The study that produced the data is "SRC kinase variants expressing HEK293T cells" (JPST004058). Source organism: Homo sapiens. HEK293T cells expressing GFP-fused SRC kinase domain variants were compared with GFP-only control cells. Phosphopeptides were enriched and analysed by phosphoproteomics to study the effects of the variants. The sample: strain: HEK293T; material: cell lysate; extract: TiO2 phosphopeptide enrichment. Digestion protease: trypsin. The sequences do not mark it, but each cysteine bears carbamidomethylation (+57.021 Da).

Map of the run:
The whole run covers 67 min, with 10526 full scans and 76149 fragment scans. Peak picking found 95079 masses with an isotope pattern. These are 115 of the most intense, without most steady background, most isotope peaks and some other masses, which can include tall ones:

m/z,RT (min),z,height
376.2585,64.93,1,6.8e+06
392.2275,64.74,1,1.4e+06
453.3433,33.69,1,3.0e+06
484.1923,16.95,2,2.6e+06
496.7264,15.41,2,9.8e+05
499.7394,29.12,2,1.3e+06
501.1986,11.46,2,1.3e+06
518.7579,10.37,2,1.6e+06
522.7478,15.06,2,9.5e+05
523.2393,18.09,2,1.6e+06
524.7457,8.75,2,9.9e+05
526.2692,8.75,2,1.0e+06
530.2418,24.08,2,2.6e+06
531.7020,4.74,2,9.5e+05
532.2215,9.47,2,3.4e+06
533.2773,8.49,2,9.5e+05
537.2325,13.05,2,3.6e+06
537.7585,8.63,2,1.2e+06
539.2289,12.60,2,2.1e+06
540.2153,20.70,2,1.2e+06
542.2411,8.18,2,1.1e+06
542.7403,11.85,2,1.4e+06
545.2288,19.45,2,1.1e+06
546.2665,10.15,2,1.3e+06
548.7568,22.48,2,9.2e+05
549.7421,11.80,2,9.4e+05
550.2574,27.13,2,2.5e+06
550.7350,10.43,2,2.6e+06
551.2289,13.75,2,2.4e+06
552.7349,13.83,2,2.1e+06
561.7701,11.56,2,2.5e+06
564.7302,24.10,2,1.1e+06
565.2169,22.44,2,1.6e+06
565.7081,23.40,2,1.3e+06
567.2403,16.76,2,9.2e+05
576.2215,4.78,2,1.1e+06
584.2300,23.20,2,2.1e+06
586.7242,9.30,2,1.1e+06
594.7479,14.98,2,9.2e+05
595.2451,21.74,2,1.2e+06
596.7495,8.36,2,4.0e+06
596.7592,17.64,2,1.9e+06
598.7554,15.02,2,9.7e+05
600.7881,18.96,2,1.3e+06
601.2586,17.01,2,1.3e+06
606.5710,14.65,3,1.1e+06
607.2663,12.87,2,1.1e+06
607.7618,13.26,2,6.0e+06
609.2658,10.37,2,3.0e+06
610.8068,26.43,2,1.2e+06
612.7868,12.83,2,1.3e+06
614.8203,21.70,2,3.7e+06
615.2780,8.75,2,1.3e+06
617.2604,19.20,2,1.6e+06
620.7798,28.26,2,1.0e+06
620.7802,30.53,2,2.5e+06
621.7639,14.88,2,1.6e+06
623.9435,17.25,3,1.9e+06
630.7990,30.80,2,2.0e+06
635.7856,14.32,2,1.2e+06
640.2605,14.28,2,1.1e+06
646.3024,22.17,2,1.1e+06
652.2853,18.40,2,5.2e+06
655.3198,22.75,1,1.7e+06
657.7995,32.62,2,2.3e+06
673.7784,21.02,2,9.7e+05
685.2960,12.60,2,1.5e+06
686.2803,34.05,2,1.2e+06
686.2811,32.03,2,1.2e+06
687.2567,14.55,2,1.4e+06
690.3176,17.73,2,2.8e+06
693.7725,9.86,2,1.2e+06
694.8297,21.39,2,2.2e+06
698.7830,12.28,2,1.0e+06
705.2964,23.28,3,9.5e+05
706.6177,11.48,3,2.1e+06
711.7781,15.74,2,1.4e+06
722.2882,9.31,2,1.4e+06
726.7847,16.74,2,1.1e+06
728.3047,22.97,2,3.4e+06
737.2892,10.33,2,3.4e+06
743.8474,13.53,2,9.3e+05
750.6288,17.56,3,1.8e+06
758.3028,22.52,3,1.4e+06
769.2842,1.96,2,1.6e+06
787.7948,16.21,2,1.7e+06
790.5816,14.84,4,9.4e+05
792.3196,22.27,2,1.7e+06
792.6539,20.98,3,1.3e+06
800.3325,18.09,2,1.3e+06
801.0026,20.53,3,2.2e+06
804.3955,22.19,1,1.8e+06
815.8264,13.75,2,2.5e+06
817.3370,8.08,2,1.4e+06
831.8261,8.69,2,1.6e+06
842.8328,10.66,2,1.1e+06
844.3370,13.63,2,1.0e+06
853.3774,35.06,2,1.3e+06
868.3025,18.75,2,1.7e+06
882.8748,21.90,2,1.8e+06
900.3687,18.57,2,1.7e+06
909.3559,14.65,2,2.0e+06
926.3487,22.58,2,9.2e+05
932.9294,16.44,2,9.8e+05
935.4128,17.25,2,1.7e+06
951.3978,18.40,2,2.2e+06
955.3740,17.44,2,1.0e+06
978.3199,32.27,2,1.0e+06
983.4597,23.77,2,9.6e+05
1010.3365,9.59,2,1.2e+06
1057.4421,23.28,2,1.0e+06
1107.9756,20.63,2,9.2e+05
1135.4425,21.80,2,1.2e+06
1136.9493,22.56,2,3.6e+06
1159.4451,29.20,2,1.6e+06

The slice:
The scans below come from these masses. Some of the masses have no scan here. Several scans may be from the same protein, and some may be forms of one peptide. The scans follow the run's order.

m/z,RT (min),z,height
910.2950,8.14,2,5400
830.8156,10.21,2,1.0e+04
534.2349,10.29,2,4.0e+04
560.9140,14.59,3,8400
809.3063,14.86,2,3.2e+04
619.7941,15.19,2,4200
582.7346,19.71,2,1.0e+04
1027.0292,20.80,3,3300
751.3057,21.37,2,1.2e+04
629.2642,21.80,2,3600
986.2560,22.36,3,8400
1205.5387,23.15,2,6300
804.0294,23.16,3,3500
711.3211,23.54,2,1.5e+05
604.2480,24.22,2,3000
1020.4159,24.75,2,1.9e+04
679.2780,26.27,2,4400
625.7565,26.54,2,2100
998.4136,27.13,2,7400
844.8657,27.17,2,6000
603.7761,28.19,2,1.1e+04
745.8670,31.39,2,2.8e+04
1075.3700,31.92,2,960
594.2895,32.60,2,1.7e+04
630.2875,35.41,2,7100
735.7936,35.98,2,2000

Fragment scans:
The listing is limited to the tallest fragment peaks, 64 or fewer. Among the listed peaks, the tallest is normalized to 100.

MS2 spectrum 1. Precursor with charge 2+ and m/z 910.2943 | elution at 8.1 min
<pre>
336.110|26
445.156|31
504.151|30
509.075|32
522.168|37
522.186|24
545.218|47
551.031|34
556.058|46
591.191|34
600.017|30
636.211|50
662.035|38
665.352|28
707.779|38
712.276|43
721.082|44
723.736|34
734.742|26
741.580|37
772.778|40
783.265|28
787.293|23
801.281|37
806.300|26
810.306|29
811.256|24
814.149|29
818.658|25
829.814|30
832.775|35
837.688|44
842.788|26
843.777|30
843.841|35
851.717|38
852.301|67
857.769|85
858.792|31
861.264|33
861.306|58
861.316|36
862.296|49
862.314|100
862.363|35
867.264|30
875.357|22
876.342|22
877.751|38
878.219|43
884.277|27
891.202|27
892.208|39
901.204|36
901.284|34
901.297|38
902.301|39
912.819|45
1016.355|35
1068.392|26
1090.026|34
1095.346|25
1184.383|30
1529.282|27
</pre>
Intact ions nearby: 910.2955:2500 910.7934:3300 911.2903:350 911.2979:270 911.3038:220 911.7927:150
Ion assignments:
857.769	b(15)++
861.306	prec-H3PO4++
636.211	y(6)+
522.168	y(5)+
901.284	prec-H2O++
445.156	b(4)+
1184.383	b(10)+
Match: EEGEDDRDS[+79.9663]ANGEDDS (favoured, 70%) or other (outside chance, 30%)
From: Heterogeneous nuclear ribonucleoproteins C1/C2 (HNRNPC, P07910), if the peptide is right

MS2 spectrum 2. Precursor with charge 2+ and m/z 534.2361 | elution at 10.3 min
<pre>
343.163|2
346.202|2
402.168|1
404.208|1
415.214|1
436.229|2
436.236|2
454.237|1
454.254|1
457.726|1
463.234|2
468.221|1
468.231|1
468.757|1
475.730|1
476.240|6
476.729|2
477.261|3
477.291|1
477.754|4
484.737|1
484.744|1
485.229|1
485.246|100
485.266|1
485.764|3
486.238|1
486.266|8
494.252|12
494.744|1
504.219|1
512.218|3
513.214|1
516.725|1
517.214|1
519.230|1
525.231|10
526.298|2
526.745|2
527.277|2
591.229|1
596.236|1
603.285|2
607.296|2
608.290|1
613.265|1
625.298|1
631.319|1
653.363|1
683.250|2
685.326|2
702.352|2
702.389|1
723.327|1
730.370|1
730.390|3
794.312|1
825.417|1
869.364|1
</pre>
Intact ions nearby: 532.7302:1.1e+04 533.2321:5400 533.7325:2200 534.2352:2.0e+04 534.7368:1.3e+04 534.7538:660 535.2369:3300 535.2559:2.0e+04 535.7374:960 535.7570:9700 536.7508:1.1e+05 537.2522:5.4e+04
Ion assignments:
485.246	prec-H3PO4++
525.231	prec-H2O++
702.352	y(7)-H3PO4+
436.229	b(4)-H2O+
607.296	b(6)-H2O+
603.285	y(6)-H3PO4+
683.250	y(6)-H2O+
625.298	b(6)+
608.290	b(6)-NH3+
454.237	b(4)+
Match: [-17.0265]-QRVSGNTS[+79.9663]R (uncertain, 45%) or [-17.0265]-QRVSGNT[+79.9663]SR (outside chance, 30%) or [-17.0265]-QRVS[+79.9663]GNTSR (outside chance, 20%)
Same sequence; the site is what is uncertain.
From: Heterogeneous nuclear ribonucleoproteins C1/C2 (HNRNPC, P07910)

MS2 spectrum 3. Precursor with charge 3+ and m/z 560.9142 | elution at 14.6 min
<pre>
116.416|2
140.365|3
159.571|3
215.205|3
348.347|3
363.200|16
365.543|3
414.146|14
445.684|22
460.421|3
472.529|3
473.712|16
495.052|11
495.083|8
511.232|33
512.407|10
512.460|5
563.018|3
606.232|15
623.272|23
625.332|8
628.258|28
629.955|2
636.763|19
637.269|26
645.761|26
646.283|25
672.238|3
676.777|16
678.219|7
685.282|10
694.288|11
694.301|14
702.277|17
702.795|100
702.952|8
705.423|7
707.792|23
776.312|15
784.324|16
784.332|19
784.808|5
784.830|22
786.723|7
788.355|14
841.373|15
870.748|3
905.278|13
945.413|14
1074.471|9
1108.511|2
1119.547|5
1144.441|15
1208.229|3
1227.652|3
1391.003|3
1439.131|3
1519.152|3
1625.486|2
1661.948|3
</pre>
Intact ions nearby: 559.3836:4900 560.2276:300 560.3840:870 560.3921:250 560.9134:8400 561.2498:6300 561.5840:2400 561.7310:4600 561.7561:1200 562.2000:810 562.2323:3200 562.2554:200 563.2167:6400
Ion assignments:
702.795	y(11)++
637.269	y(10)-NH3++
645.761	y(10)++
784.830	y(12)++ iso1
636.763	y(10)-H2O++
702.277	y(5)+
363.200	a(3)+
784.324	y(12)++
841.373	y(6)-NH3+
945.413	y(7)+
694.288	y(11)-NH3++
1074.471	y(8)+
Match: LYNSEESRPY[+79.9663]TNK (secure, 99%)
From: Cyclin-dependent kinase 12 (CDK12, Q9NYV4)

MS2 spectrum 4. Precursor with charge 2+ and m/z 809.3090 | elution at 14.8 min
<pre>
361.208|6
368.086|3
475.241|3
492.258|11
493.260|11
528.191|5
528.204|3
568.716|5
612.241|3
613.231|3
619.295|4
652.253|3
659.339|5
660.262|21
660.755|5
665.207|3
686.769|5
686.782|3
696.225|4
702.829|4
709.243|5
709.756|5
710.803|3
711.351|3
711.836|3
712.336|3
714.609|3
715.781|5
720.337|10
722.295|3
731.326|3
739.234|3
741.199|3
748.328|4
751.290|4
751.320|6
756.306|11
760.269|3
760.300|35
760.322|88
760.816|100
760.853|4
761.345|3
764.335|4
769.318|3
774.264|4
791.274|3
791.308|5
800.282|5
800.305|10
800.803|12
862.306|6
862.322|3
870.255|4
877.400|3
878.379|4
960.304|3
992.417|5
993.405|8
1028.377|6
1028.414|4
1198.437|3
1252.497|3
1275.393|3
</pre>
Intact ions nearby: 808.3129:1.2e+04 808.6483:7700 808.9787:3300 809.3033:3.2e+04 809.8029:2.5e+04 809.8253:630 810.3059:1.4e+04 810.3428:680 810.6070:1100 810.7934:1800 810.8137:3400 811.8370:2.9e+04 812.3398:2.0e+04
Ion assignments:
760.322	prec-H3PO4++
800.803	prec-H2O++ iso1
756.306	y(6)+
492.258	y(4)+
800.305	prec-H2O++
862.306	b(8)+
1028.377	b(10)-H3PO4+
568.716	y(9)++
764.335	b(8)-H3PO4+
Match: SGSYSGRS[+79.9663]PS[+79.9663]PYGR (favoured, 65%) or SGSYS[+79.9663]GRSPS[+79.9663]PYGR (outside chance, 10%) or S[+79.9663]GSYSGRSPS[+79.9663]PYGR (outside chance, 5%) or other (outside chance, 20%)
Same sequence; the site is what is uncertain.
From: Cyclin-dependent kinase 12 (CDK12, Q9NYV4), if the peptide is right

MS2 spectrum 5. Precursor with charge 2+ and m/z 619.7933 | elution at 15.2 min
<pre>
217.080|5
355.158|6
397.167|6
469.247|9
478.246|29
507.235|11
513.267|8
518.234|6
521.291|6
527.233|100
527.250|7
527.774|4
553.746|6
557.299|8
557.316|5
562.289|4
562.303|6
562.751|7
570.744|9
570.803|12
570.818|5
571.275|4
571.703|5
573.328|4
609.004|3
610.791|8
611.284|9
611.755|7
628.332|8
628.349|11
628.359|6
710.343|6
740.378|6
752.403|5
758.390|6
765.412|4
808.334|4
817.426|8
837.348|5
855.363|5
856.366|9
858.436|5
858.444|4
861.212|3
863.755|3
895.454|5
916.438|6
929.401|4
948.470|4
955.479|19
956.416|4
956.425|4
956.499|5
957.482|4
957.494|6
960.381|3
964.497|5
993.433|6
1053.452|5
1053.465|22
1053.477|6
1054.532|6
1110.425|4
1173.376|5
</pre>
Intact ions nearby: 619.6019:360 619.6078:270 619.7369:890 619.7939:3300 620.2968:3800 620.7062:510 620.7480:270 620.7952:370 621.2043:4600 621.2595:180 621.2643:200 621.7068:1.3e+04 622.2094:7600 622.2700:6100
Ion assignments:
527.233	y(9)++
478.246	y(9)-H3PO4++
1053.465	y(9)+
955.479	y(9)-H3PO4+
570.803	prec-H3PO4++
628.349	y(6)-H3PO4+
611.284	prec-NH3++
513.267	b(5)+
610.791	prec-H2O++
993.433	b(9)+
518.234	y(9)-H2O++
855.363	y(7)+
837.348	y(7)-H2O+
895.454	b(9)-H3PO4+
858.436	y(8)-H3PO4+
956.416	y(8)+
Match: GKPTEAS[+79.9663]IEAR (secure, 99%)
From: Protein SDA1 homolog (SDAD1, Q9NVU7)

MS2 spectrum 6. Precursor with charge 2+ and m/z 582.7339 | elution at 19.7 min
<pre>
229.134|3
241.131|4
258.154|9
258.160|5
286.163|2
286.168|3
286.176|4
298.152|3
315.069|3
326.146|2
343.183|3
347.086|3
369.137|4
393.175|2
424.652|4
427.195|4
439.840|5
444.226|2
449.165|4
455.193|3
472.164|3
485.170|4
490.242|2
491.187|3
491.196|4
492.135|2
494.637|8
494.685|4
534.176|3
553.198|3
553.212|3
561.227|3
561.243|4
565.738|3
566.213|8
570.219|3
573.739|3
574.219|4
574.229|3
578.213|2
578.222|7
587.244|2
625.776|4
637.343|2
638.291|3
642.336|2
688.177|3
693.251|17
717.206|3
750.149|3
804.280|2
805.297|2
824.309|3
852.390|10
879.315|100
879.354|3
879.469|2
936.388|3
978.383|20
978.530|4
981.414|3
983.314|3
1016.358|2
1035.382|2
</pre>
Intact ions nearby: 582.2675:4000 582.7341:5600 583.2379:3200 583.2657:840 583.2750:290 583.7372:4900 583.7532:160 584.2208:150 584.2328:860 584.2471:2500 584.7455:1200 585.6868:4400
Ion assignments:
879.315	y(7)+
978.383	y(8)+
693.251	y(5)+
578.222	y(4)+
258.160	a(2)+
574.219	prec-NH3++
491.187	y(3)+
587.244	b(5)+
804.280	y(6)-H2O+
Match: WVGEDSTY[+79.9663]K (secure, 99%)
From: Large ribosomal subunit protein eL15 (RPL15, P61313)

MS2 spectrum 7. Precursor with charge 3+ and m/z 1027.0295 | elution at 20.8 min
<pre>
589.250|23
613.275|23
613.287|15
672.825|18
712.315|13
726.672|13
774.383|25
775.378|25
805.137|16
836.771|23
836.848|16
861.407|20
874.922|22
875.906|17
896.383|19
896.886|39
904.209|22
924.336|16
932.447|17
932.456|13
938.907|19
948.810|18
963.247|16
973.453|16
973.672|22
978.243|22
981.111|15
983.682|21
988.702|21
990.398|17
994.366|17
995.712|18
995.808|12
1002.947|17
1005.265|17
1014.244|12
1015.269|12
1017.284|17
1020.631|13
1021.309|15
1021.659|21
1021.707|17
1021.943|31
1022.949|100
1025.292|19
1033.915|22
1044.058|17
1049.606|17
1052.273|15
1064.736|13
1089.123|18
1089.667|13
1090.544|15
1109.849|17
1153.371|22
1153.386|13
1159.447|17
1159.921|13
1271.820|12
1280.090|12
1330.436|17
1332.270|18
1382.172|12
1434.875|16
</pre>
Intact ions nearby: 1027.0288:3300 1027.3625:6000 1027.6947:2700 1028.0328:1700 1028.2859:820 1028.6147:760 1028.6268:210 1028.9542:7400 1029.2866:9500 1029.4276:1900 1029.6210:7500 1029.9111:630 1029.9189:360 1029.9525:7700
Ion assignments: no assignments
Match: none found

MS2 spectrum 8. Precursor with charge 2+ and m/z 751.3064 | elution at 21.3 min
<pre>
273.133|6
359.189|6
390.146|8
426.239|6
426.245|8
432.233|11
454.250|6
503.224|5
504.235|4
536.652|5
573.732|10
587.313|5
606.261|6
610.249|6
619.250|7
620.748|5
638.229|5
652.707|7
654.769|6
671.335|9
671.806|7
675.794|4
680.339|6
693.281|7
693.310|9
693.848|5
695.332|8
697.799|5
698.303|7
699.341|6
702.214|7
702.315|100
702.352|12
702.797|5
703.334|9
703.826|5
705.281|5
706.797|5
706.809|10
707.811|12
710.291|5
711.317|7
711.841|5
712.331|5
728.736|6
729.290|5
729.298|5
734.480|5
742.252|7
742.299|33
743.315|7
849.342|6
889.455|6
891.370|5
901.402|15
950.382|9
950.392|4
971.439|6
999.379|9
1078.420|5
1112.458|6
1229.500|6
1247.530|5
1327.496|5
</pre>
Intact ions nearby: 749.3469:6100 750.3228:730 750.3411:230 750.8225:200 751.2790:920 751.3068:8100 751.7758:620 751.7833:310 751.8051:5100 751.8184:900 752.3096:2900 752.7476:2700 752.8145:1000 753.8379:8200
Ion assignments:
702.315	prec-H3PO4++
742.299	prec-H2O++
901.402	b(9)-H3PO4+
999.379	b(9)+
950.382	y(8)+
390.146	y(2)+
1112.458	b(10)+
849.342	y(7)+
454.250	b(4)-H3PO4+
699.341	b(7)-H3PO4+
503.224	y(3)+
1327.496	y(11)-H2O+
1247.530	y(11)-H3PO4+
705.281	y(5)+
710.291	b(6)+
Match: RDS[+79.9663]LTGSSDLY[+79.9663]K (probable, 95%)
From: Pumilio homolog 1 (PUM1, Q14671)

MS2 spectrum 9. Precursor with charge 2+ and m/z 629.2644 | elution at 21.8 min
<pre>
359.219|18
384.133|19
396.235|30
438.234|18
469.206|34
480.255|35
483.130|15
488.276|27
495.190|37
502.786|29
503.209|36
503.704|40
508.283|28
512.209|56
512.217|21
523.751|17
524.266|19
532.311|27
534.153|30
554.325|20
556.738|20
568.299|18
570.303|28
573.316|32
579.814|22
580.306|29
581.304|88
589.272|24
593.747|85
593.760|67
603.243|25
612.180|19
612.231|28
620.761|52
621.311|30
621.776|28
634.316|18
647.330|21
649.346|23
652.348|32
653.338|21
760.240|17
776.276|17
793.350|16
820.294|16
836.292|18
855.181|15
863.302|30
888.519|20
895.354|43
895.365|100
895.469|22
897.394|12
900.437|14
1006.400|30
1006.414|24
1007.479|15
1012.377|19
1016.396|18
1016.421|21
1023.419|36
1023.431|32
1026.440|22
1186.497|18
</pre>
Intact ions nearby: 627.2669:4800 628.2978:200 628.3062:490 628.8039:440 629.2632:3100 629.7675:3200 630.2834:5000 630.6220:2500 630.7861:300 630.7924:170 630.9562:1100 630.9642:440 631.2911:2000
Ion assignments:
895.365	y(6)+
593.747	y(8)++
620.761	prec-NH3++
503.704	y(7)-NH3++
503.209	y(7)-H2O++
1023.419	y(7)+
863.302	b(6)+
1006.400	y(7)-NH3+
512.217	y(7)++
1186.497	y(8)+
634.316	y(5)-H2O+
Match: AYQY[+79.9663]QEFTK (secure, 99%)
From: G patch domain-containing protein 2 (GPATCH2, Q9NW75)

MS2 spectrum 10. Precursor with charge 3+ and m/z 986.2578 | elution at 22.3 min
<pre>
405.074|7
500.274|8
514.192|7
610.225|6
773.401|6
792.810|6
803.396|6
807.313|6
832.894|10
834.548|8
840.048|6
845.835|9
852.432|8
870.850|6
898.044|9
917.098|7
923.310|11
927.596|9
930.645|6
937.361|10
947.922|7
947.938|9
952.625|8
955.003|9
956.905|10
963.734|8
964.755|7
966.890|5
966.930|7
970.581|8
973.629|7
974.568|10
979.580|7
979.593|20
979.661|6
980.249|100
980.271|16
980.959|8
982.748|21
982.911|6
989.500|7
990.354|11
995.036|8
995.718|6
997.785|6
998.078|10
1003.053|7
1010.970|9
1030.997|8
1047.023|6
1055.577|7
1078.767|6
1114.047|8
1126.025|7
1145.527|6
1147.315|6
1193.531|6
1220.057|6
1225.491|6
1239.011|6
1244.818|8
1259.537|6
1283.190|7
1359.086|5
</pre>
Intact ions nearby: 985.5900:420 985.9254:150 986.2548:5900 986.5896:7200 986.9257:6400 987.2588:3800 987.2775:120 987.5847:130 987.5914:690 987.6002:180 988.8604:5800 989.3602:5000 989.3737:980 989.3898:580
Ion assignments: no assignments
Match: no confident match

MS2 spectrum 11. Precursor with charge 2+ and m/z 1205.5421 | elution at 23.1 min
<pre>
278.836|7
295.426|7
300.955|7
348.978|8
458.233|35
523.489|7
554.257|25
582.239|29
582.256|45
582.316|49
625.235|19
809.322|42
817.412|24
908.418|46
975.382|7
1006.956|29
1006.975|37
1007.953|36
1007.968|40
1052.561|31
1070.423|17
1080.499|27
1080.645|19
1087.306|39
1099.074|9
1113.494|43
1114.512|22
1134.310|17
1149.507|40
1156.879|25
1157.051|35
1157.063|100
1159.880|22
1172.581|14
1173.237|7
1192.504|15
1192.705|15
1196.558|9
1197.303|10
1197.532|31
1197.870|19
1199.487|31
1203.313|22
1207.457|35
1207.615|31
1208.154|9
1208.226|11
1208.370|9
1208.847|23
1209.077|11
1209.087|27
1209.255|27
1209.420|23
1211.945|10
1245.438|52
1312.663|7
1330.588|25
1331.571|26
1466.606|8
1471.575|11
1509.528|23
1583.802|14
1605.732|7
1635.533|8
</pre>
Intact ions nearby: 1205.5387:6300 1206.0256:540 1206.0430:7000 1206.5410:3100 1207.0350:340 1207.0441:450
Ion assignments:
908.418	b(11)+
582.256	b(7)+
809.322	y(7)+
458.233	y(4)+
1006.956	y(21)++
1080.499	b(13)+
1330.588	y(13)+
554.257	a(7)+
817.412	y(18)-H3PO4++
625.235	y(5)+
Match: GGAPDPSPGATATPGAPAQPSS[+79.9663]PDAR (probable, 85%) or GGAPDPSPGATATPGAPAQPS[+79.9663]SPDAR (outside chance, 5%)
Same sequence; the site is what is uncertain.
From: Zinc finger and BTB domain-containing protein 7A (ZBTB7A, O95365)

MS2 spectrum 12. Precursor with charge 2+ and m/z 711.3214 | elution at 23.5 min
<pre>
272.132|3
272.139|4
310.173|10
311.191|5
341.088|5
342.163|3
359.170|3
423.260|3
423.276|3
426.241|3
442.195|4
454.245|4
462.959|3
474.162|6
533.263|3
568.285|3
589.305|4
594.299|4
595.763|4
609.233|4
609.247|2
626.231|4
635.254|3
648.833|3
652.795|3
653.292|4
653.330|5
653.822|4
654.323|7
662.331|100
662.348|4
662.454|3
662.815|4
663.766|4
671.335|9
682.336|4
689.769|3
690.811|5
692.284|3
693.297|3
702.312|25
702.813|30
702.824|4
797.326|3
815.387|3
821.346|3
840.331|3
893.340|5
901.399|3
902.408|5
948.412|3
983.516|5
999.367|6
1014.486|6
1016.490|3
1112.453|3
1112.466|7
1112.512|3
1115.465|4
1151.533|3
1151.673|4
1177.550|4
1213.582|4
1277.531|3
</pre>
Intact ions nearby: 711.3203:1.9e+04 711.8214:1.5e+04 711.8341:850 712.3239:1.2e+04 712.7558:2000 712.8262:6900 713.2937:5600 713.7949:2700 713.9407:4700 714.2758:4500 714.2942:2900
Against scan 8, the neutral mass is about 79.97 Da lighter. Recurring here: scan 8's b(9)+ and b(10)+. Shifted by that mass: that scan's y(2)+ to 310.173, y(3)+ to 423.260.
Ion assignments:
662.331	prec-H3PO4++
702.813	prec-NH3++
702.312	prec-H2O++
310.173	y(2)+
1112.466	b(10)+
999.367	b(9)+
1014.486	b(10)-H3PO4+
983.516	y(9)+
1177.550	b(11)-H3PO4+
454.245	b(4)-H3PO4+
272.139	b(2)+
692.284	b(6)-H2O+
901.399	b(9)-H3PO4+
635.254	b(5)-H2O+
423.260	y(3)+
797.326	b(7)+
Match: RDS[+79.9663]LTGSSDLYK (favoured, 80%) or RDSLT[+79.9663]GSSDLYK (outside chance, 10%)
Same sequence; the site is what is uncertain.
From: Pumilio homolog 1 (PUM1, Q14671)

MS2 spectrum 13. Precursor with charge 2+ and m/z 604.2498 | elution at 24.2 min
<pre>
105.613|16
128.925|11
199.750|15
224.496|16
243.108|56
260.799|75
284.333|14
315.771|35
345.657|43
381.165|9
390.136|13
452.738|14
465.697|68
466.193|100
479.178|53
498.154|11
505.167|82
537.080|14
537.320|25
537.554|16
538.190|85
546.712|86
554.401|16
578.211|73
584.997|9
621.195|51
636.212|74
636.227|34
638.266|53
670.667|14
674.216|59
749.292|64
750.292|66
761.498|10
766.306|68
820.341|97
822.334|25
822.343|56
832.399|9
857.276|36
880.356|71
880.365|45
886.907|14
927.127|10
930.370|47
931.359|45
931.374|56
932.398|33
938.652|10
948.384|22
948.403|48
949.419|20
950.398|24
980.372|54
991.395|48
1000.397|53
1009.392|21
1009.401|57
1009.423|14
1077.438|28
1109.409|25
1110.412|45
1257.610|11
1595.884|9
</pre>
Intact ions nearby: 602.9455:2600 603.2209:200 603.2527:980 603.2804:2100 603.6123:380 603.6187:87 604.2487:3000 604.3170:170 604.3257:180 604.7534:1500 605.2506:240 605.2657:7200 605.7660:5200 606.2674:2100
Ion assignments:
466.193	y(7)-NH3++
820.341	y(6)+
505.167	y(3)+
636.212	y(4)+
465.697	y(7)-H2O++
749.292	y(5)+
930.370	y(7)-H2O+
931.359	y(7)-NH3+
948.384	y(7)+
390.136	y(2)+
Match: VCQALMDY[+79.9663]K (secure, 99%)
From: DEP domain-containing protein 7 (DEPDC7, Q96QD5)

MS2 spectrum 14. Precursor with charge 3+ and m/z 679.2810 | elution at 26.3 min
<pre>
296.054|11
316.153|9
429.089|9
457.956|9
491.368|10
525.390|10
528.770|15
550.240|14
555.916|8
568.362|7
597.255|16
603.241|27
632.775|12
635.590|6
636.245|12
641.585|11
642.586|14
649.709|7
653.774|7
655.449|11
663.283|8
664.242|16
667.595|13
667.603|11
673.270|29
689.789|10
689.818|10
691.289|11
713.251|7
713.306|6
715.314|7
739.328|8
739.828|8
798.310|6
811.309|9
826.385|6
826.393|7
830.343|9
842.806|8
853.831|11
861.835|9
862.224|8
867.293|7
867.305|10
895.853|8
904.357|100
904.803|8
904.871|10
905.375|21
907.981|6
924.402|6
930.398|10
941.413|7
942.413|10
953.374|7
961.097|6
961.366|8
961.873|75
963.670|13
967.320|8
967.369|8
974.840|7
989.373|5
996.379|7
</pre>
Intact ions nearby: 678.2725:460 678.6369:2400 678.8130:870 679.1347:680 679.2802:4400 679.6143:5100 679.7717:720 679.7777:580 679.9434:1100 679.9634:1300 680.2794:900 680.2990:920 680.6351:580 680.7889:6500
Ion assignments:
904.357	y(14)++
961.873	y(15)++
673.270	prec-H2O+++
603.241	y(14)+++
597.255	y(9)++
550.240	y(4)+
632.775	y(10)++
641.585	y(15)+++
689.789	y(11)++
316.153	b(3)+
739.828	y(12)++ iso1
895.853	y(14)-NH3++
739.328	y(12)++
941.413	y(7)+
953.374	y(15)-NH3++
924.402	y(7)-NH3+
826.385	y(6)+
713.306	y(5)+
Match: LDSY[+79.9663]VNADHDLYCNTR (secure, 98%)
From: Gem-associated protein 8 (GEMIN8, Q9NWZ8)

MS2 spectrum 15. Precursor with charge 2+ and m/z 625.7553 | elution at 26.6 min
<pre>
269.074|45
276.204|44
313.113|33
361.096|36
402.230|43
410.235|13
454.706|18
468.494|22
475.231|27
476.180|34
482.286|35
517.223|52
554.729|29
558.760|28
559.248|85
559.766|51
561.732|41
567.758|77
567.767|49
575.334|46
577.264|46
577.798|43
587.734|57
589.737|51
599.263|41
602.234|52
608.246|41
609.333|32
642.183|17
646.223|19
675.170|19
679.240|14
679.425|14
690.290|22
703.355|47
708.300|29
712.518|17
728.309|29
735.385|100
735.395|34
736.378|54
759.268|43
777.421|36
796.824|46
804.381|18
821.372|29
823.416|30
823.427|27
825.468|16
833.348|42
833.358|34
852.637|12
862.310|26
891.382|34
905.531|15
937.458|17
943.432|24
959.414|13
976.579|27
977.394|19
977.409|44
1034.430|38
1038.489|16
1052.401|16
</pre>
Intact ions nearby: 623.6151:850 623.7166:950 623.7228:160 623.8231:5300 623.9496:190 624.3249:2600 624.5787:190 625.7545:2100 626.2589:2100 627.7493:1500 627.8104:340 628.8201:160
Ion assignments:
735.385	y(7)-H3PO4+
977.409	y(9)+
1034.430	y(10)+
891.382	b(10)-H3PO4+
833.358	y(7)+
313.113	b(4)-H2O+
609.333	y(5)+
642.183	b(7)+
959.414	y(9)-H2O+
Match: ESGGSGS[+79.9663]SLFSR (favoured, 80%) or ESGGSGSS[+79.9663]LFSR (outside chance, 5%) or other (outside chance, 15%)
Same sequence; the site is what is uncertain.
From: Monocarboxylate transporter 10 (SLC16A10, Q8TF71)

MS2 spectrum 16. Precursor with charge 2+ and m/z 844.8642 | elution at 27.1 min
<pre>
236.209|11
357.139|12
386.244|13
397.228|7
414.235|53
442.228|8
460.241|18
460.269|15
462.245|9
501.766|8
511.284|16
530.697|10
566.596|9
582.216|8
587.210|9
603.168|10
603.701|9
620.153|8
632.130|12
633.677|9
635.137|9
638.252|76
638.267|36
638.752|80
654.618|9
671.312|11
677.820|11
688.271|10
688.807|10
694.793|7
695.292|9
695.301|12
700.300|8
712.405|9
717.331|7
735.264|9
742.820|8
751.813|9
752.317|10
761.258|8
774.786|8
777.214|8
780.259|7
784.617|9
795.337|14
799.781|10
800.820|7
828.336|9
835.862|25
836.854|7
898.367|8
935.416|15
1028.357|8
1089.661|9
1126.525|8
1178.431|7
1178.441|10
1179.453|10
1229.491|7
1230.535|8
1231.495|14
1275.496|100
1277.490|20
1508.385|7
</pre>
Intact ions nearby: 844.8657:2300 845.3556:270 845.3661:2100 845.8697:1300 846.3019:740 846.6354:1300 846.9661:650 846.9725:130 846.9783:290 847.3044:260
Ion assignments:
1275.496	y(10)+
638.752	y(10)++ iso1
638.252	y(10)++
414.235	b(4)+
835.862	prec-H2O++
460.241	y(4)+
511.284	b(5)+
935.416	y(8)+
795.337	y(13)++
695.301	y(11)++ iso1
752.317	y(12)++ iso1
1179.453	y(9)+ iso1
1178.441	y(9)+
751.813	y(12)++
695.292	y(11)++ iso1
442.228	y(4)-H2O+
694.793	y(11)++
1229.491	b(10)+
Match: VSNLPY[+79.9663]SMQEPDTK (secure, 99%)
From: Spliceosome associated factor 3, U4/U6 recycling protein (SART3, Q15020)

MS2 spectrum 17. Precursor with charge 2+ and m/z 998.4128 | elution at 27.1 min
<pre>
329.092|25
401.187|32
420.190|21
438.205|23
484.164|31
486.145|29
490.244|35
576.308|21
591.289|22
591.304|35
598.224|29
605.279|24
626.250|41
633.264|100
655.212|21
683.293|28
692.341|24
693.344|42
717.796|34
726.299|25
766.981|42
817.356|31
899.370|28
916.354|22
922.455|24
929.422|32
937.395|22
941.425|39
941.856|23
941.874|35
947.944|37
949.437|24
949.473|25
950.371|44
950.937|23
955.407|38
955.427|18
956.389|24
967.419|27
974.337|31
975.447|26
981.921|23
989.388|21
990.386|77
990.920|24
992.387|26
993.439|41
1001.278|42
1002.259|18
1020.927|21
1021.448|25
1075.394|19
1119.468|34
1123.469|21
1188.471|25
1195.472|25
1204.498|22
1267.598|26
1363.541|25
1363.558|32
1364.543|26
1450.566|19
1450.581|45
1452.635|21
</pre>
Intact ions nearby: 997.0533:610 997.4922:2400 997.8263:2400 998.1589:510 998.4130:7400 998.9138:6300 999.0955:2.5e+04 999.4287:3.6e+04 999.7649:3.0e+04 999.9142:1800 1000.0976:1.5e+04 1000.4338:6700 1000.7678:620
Ion assignments:
633.264	b(6)+
1450.581	y(11)+
490.244	y(3)+
941.874	y(15)++
1363.558	y(10)+
949.437	prec-H3PO4++
692.341	y(5)+
591.289	y(4)+
989.388	prec-H2O++
Match: LSCGQSPY[+79.9663]TETTTWER (uncertain, 55%) or LSCGQSPYTET[+79.9663]TTWER (outside chance, 25%) or LSCGQSPYT[+79.9663]ETTTWER (outside chance, 10%)
Same sequence; the site is what is uncertain.
From: Isoform 2 of Ras GTPase-activating protein nGAP (RASAL2, Q9UJF2-2)

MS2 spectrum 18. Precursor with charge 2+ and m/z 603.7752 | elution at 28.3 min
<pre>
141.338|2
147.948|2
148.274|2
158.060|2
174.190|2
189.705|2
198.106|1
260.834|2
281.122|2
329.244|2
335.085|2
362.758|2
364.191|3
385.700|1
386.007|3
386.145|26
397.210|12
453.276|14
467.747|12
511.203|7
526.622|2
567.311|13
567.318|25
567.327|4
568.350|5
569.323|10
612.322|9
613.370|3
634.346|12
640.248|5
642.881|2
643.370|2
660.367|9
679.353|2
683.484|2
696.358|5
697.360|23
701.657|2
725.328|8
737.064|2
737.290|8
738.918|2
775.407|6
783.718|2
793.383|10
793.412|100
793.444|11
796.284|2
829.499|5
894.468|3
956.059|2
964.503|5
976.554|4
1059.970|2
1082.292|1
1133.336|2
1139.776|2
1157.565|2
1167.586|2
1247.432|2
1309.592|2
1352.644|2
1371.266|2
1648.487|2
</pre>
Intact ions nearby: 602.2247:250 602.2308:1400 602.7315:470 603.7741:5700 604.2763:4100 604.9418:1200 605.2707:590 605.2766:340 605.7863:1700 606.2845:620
Ion assignments:
793.412	y(7)+
386.145	a(3)+
567.311	y(5)+
397.210	y(7)++
737.290	b(6)+
511.203	b(4)+
775.407	y(7)-H2O+
640.248	b(5)+
696.358	y(6)+
Match: Y[+79.9663]GIPEPPEPK (probable, 90%)
From: RNA-binding protein 10 (RBM10, P98175) (or a close relative)

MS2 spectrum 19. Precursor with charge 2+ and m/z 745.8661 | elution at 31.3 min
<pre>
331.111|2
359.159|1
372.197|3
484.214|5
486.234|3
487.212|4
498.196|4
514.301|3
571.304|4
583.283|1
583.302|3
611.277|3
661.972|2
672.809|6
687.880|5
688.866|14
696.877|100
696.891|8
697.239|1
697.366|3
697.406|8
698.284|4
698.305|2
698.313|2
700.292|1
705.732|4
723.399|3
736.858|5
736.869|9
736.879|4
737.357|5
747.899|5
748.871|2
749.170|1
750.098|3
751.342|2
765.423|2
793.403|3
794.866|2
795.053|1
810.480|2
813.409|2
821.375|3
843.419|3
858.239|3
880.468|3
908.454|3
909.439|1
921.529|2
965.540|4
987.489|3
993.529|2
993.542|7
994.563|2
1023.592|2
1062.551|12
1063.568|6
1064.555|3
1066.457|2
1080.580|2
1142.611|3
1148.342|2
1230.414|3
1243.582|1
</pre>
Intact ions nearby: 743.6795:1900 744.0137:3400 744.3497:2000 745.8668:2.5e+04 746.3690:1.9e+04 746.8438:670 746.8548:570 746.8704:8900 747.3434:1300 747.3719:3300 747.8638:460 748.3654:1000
Ion assignments:
696.877	prec-H3PO4++
1062.551	b(10)-H2O+
993.542	b(9)+
672.809	b(12)++
737.357	prec-NH3++
736.858	prec-H2O++
484.214	b(4)+
498.196	y(4)+
965.540	a(9)+
908.454	y(8)+
880.468	b(8)+
611.277	y(5)+
810.480	y(8)-H3PO4+
698.313	y(6)+
1080.580	b(10)+
583.283	b(5)+
Match: RPDDVPLSLSPS[+79.9663]K (uncertain, 60%) or RPDDVPLSLS[+79.9663]PSK (uncertain, 40%)
Same sequence; the site is what is uncertain.
From: Leucine-rich repeat and WD repeat-containing protein 1 (LRWD1, Q9UFC0)

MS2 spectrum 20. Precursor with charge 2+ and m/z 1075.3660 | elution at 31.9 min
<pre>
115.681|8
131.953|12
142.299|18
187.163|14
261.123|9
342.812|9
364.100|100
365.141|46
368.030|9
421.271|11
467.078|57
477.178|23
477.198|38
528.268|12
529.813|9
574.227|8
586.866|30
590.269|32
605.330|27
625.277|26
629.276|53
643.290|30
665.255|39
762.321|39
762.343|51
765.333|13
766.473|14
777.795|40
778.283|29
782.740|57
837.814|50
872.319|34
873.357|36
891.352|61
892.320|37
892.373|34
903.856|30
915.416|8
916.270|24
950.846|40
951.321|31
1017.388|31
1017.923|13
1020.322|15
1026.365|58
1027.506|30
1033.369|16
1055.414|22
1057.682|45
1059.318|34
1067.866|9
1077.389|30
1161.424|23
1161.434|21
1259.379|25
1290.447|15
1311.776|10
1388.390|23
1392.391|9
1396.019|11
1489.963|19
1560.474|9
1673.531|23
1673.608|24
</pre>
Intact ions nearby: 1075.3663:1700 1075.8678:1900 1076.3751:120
Ion assignments:
364.100	y(3)+
891.352	y(8)+
1026.365	prec-H3PO4++
762.321	y(7)+
873.357	y(8)-H2O+
1059.318	b(10)+
590.269	y(5)+
1259.379	b(12)+
477.178	y(4)+
1673.531	b(16)+
1290.447	b(13)-H3PO4+
1560.474	b(15)+
Match: MESEGGADDS[+79.9663]AEEGDLLDDD (favoured, 65%) or MES[+79.9663]EGGADDSAEEGDLLDDD (outside chance, 15%) or other (outside chance, 20%)
Same sequence; the site is what is uncertain.
From: Heterogeneous nuclear ribonucleoproteins C1/C2 (HNRNPC, P07910), if the peptide is right

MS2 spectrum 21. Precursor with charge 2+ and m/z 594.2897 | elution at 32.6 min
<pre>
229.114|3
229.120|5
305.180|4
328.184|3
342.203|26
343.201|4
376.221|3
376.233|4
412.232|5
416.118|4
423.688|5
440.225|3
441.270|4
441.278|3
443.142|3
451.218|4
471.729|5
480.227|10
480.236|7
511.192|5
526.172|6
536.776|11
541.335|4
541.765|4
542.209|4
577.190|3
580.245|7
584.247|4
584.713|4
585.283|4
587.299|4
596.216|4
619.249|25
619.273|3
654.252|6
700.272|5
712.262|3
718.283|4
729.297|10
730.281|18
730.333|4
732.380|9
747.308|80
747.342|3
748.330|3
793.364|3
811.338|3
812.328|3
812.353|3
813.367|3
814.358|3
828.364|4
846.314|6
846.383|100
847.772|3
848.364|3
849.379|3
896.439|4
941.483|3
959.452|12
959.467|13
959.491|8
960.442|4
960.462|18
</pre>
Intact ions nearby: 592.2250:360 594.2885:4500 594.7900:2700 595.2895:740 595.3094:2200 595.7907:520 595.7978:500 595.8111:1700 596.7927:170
Ion assignments:
846.383	y(7)+
747.308	y(6)+
342.203	b(3)+
619.249	y(5)+
730.281	y(6)-NH3+
959.467	y(8)+
536.776	y(9)++
729.297	y(6)-H2O+
480.236	y(8)++
229.120	b(2)+
471.729	y(8)-NH3++
423.688	y(7)++
584.247	internal LVQY[+79.9663]
828.364	y(7)-H2O+
305.180	y(3)+
441.270	b(4)+
585.283	prec-H2O++
376.221	y(4)+
812.353	b(6)+
Match: DLLVQY[+79.9663]ATGK (secure, 99%)
From: Protein SDA1 homolog (SDAD1, Q9NVU7)

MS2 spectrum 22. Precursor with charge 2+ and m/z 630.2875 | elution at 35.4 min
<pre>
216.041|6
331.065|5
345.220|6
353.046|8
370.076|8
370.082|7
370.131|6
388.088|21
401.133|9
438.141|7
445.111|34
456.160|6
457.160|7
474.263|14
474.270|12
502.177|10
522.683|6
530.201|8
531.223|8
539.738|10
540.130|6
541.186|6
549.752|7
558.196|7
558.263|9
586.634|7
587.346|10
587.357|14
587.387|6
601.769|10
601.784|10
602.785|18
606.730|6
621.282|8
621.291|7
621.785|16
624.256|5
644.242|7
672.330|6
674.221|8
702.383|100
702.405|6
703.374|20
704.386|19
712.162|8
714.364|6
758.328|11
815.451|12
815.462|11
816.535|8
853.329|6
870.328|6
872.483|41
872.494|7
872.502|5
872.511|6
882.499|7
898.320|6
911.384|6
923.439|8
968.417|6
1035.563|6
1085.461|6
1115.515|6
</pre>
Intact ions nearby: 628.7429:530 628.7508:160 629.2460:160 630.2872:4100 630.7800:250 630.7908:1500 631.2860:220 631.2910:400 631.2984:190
Ion assignments:
702.383	y(6)+
872.483	y(8)+
445.111	b(4)+
388.088	b(3)+
621.785	prec-NH3++
474.270	y(4)+
815.462	y(7)+
587.346	y(5)+
601.769	y(10)++
558.263	y(9)++
621.282	prec-H2O++
530.201	a(5)+
370.082	b(3)-H2O+
549.752	y(9)-NH3++
558.196	b(5)+
1085.461	b(10)+
1115.515	y(9)+
216.041	imm(Y(ph))
345.220	y(3)+
Match: GSY[+79.9663]GLDLEAVR (secure, 99%)
From: Phosphatidylinositol 3,4,5-trisphosphate 5-phosphatase 2 (INPPL1, O15357)

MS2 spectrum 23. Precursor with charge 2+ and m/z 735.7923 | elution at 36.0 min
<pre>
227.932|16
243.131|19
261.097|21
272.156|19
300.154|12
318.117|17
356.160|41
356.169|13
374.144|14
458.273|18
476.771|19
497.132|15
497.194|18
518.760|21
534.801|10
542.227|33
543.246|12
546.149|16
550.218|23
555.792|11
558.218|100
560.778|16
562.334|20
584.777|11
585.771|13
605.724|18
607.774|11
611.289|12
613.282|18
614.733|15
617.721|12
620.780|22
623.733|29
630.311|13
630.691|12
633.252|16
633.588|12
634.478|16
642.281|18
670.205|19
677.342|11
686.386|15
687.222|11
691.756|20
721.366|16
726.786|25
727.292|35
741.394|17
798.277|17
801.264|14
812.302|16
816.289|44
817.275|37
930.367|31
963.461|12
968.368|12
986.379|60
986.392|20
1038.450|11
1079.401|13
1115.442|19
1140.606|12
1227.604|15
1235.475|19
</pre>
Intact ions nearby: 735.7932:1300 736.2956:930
Ion assignments:
558.218	y(8)++
986.379	y(7)+
816.289	y(5)+
356.160	b(3)+
727.292	prec-NH3++
542.227	b(5)+
623.733	y(9)++
726.786	prec-H2O++
1115.442	y(8)+
670.205	y(4)-NH3+
798.277	y(5)-H2O+
614.733	y(9)-H2O++
300.154	internal EGL
968.368	y(7)-H2O+
687.222	y(4)+
Match: [-17.0265]-QLMEGLEY[+79.9663]CHK (secure, 99%)
From: Cyclin-dependent kinase 12 (CDK12, Q9NYV4)

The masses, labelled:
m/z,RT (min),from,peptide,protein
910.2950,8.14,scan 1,EEGEDDRDS[+79.9663]ANGEDDS (uncertain),"HNRNPC, if the peptide is right"
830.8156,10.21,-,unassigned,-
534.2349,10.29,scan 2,[-17.0265]-QRVSGNTS[+79.9663]R (site uncertain),HNRNPC
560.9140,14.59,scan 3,LYNSEESRPY[+79.9663]TNK,CDK12
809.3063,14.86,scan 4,SGSYSGRS[+79.9663]PS[+79.9663]PYGR (uncertain),"CDK12, if the peptide is right"
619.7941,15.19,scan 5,GKPTEAS[+79.9663]IEAR,SDAD1
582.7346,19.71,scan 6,WVGEDSTY[+79.9663]K,RPL15
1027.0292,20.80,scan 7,unassigned,-
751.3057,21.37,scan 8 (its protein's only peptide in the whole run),RDS[+79.9663]LTGSSDLY[+79.9663]K,PUM1 (rests on one peptide)
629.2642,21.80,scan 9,AYQY[+79.9663]QEFTK,GPATCH2
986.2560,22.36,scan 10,unassigned,-
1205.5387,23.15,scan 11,GGAPDPSPGATATPGAPAQPSS[+79.9663]PDAR (site uncertain),ZBTB7A
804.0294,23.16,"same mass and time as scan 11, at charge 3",GGAPDPSPGATATPGAPAQPSS[+79.9663]PDAR (site uncertain),ZBTB7A
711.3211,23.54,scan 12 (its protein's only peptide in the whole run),RDS[+79.9663]LTGSSDLYK (site uncertain),PUM1 (rests on one peptide)
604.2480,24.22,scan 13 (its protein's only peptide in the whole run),VCQALMDY[+79.9663]K,DEPDC7 (rests on one peptide)
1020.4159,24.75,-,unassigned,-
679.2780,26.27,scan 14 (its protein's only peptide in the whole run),LDSY[+79.9663]VNADHDLYCNTR,GEMIN8 (rests on one peptide)
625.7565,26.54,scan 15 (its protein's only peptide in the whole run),ESGGSGS[+79.9663]SLFSR (site uncertain),SLC16A10 (rests on one peptide)
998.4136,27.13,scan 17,LSCGQSPY[+79.9663]TETTTWER (site uncertain),RASAL2
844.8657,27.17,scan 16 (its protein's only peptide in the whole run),VSNLPY[+79.9663]SMQEPDTK,SART3 (rests on one peptide)
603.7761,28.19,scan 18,Y[+79.9663]GIPEPPEPK,RBM10 (or a close relative)
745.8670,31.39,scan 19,RPDDVPLSLSPS[+79.9663]K (site uncertain),LRWD1
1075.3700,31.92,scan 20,MESEGGADDS[+79.9663]AEEGDLLDDD (uncertain),"HNRNPC, if the peptide is right"
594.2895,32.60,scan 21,DLLVQY[+79.9663]ATGK,SDAD1
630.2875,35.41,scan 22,GSY[+79.9663]GLDLEAVR,INPPL1
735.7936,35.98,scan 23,[-17.0265]-QLMEGLEY[+79.9663]CHK,CDK12

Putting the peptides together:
- Scans 3 and 23: 2 peptides of Cyclin-dependent kinase 12 (CDK12, Q9NYV4). These scans cover residues 842-852 and 883-895 of its 1490 residues. Scan 4 may belong here too.
- Scans 5 and 21: 2 peptides of Protein SDA1 homolog (SDAD1, Q9NVU7). These scans cover residues 245-254 and 453-463 of its 687 residues.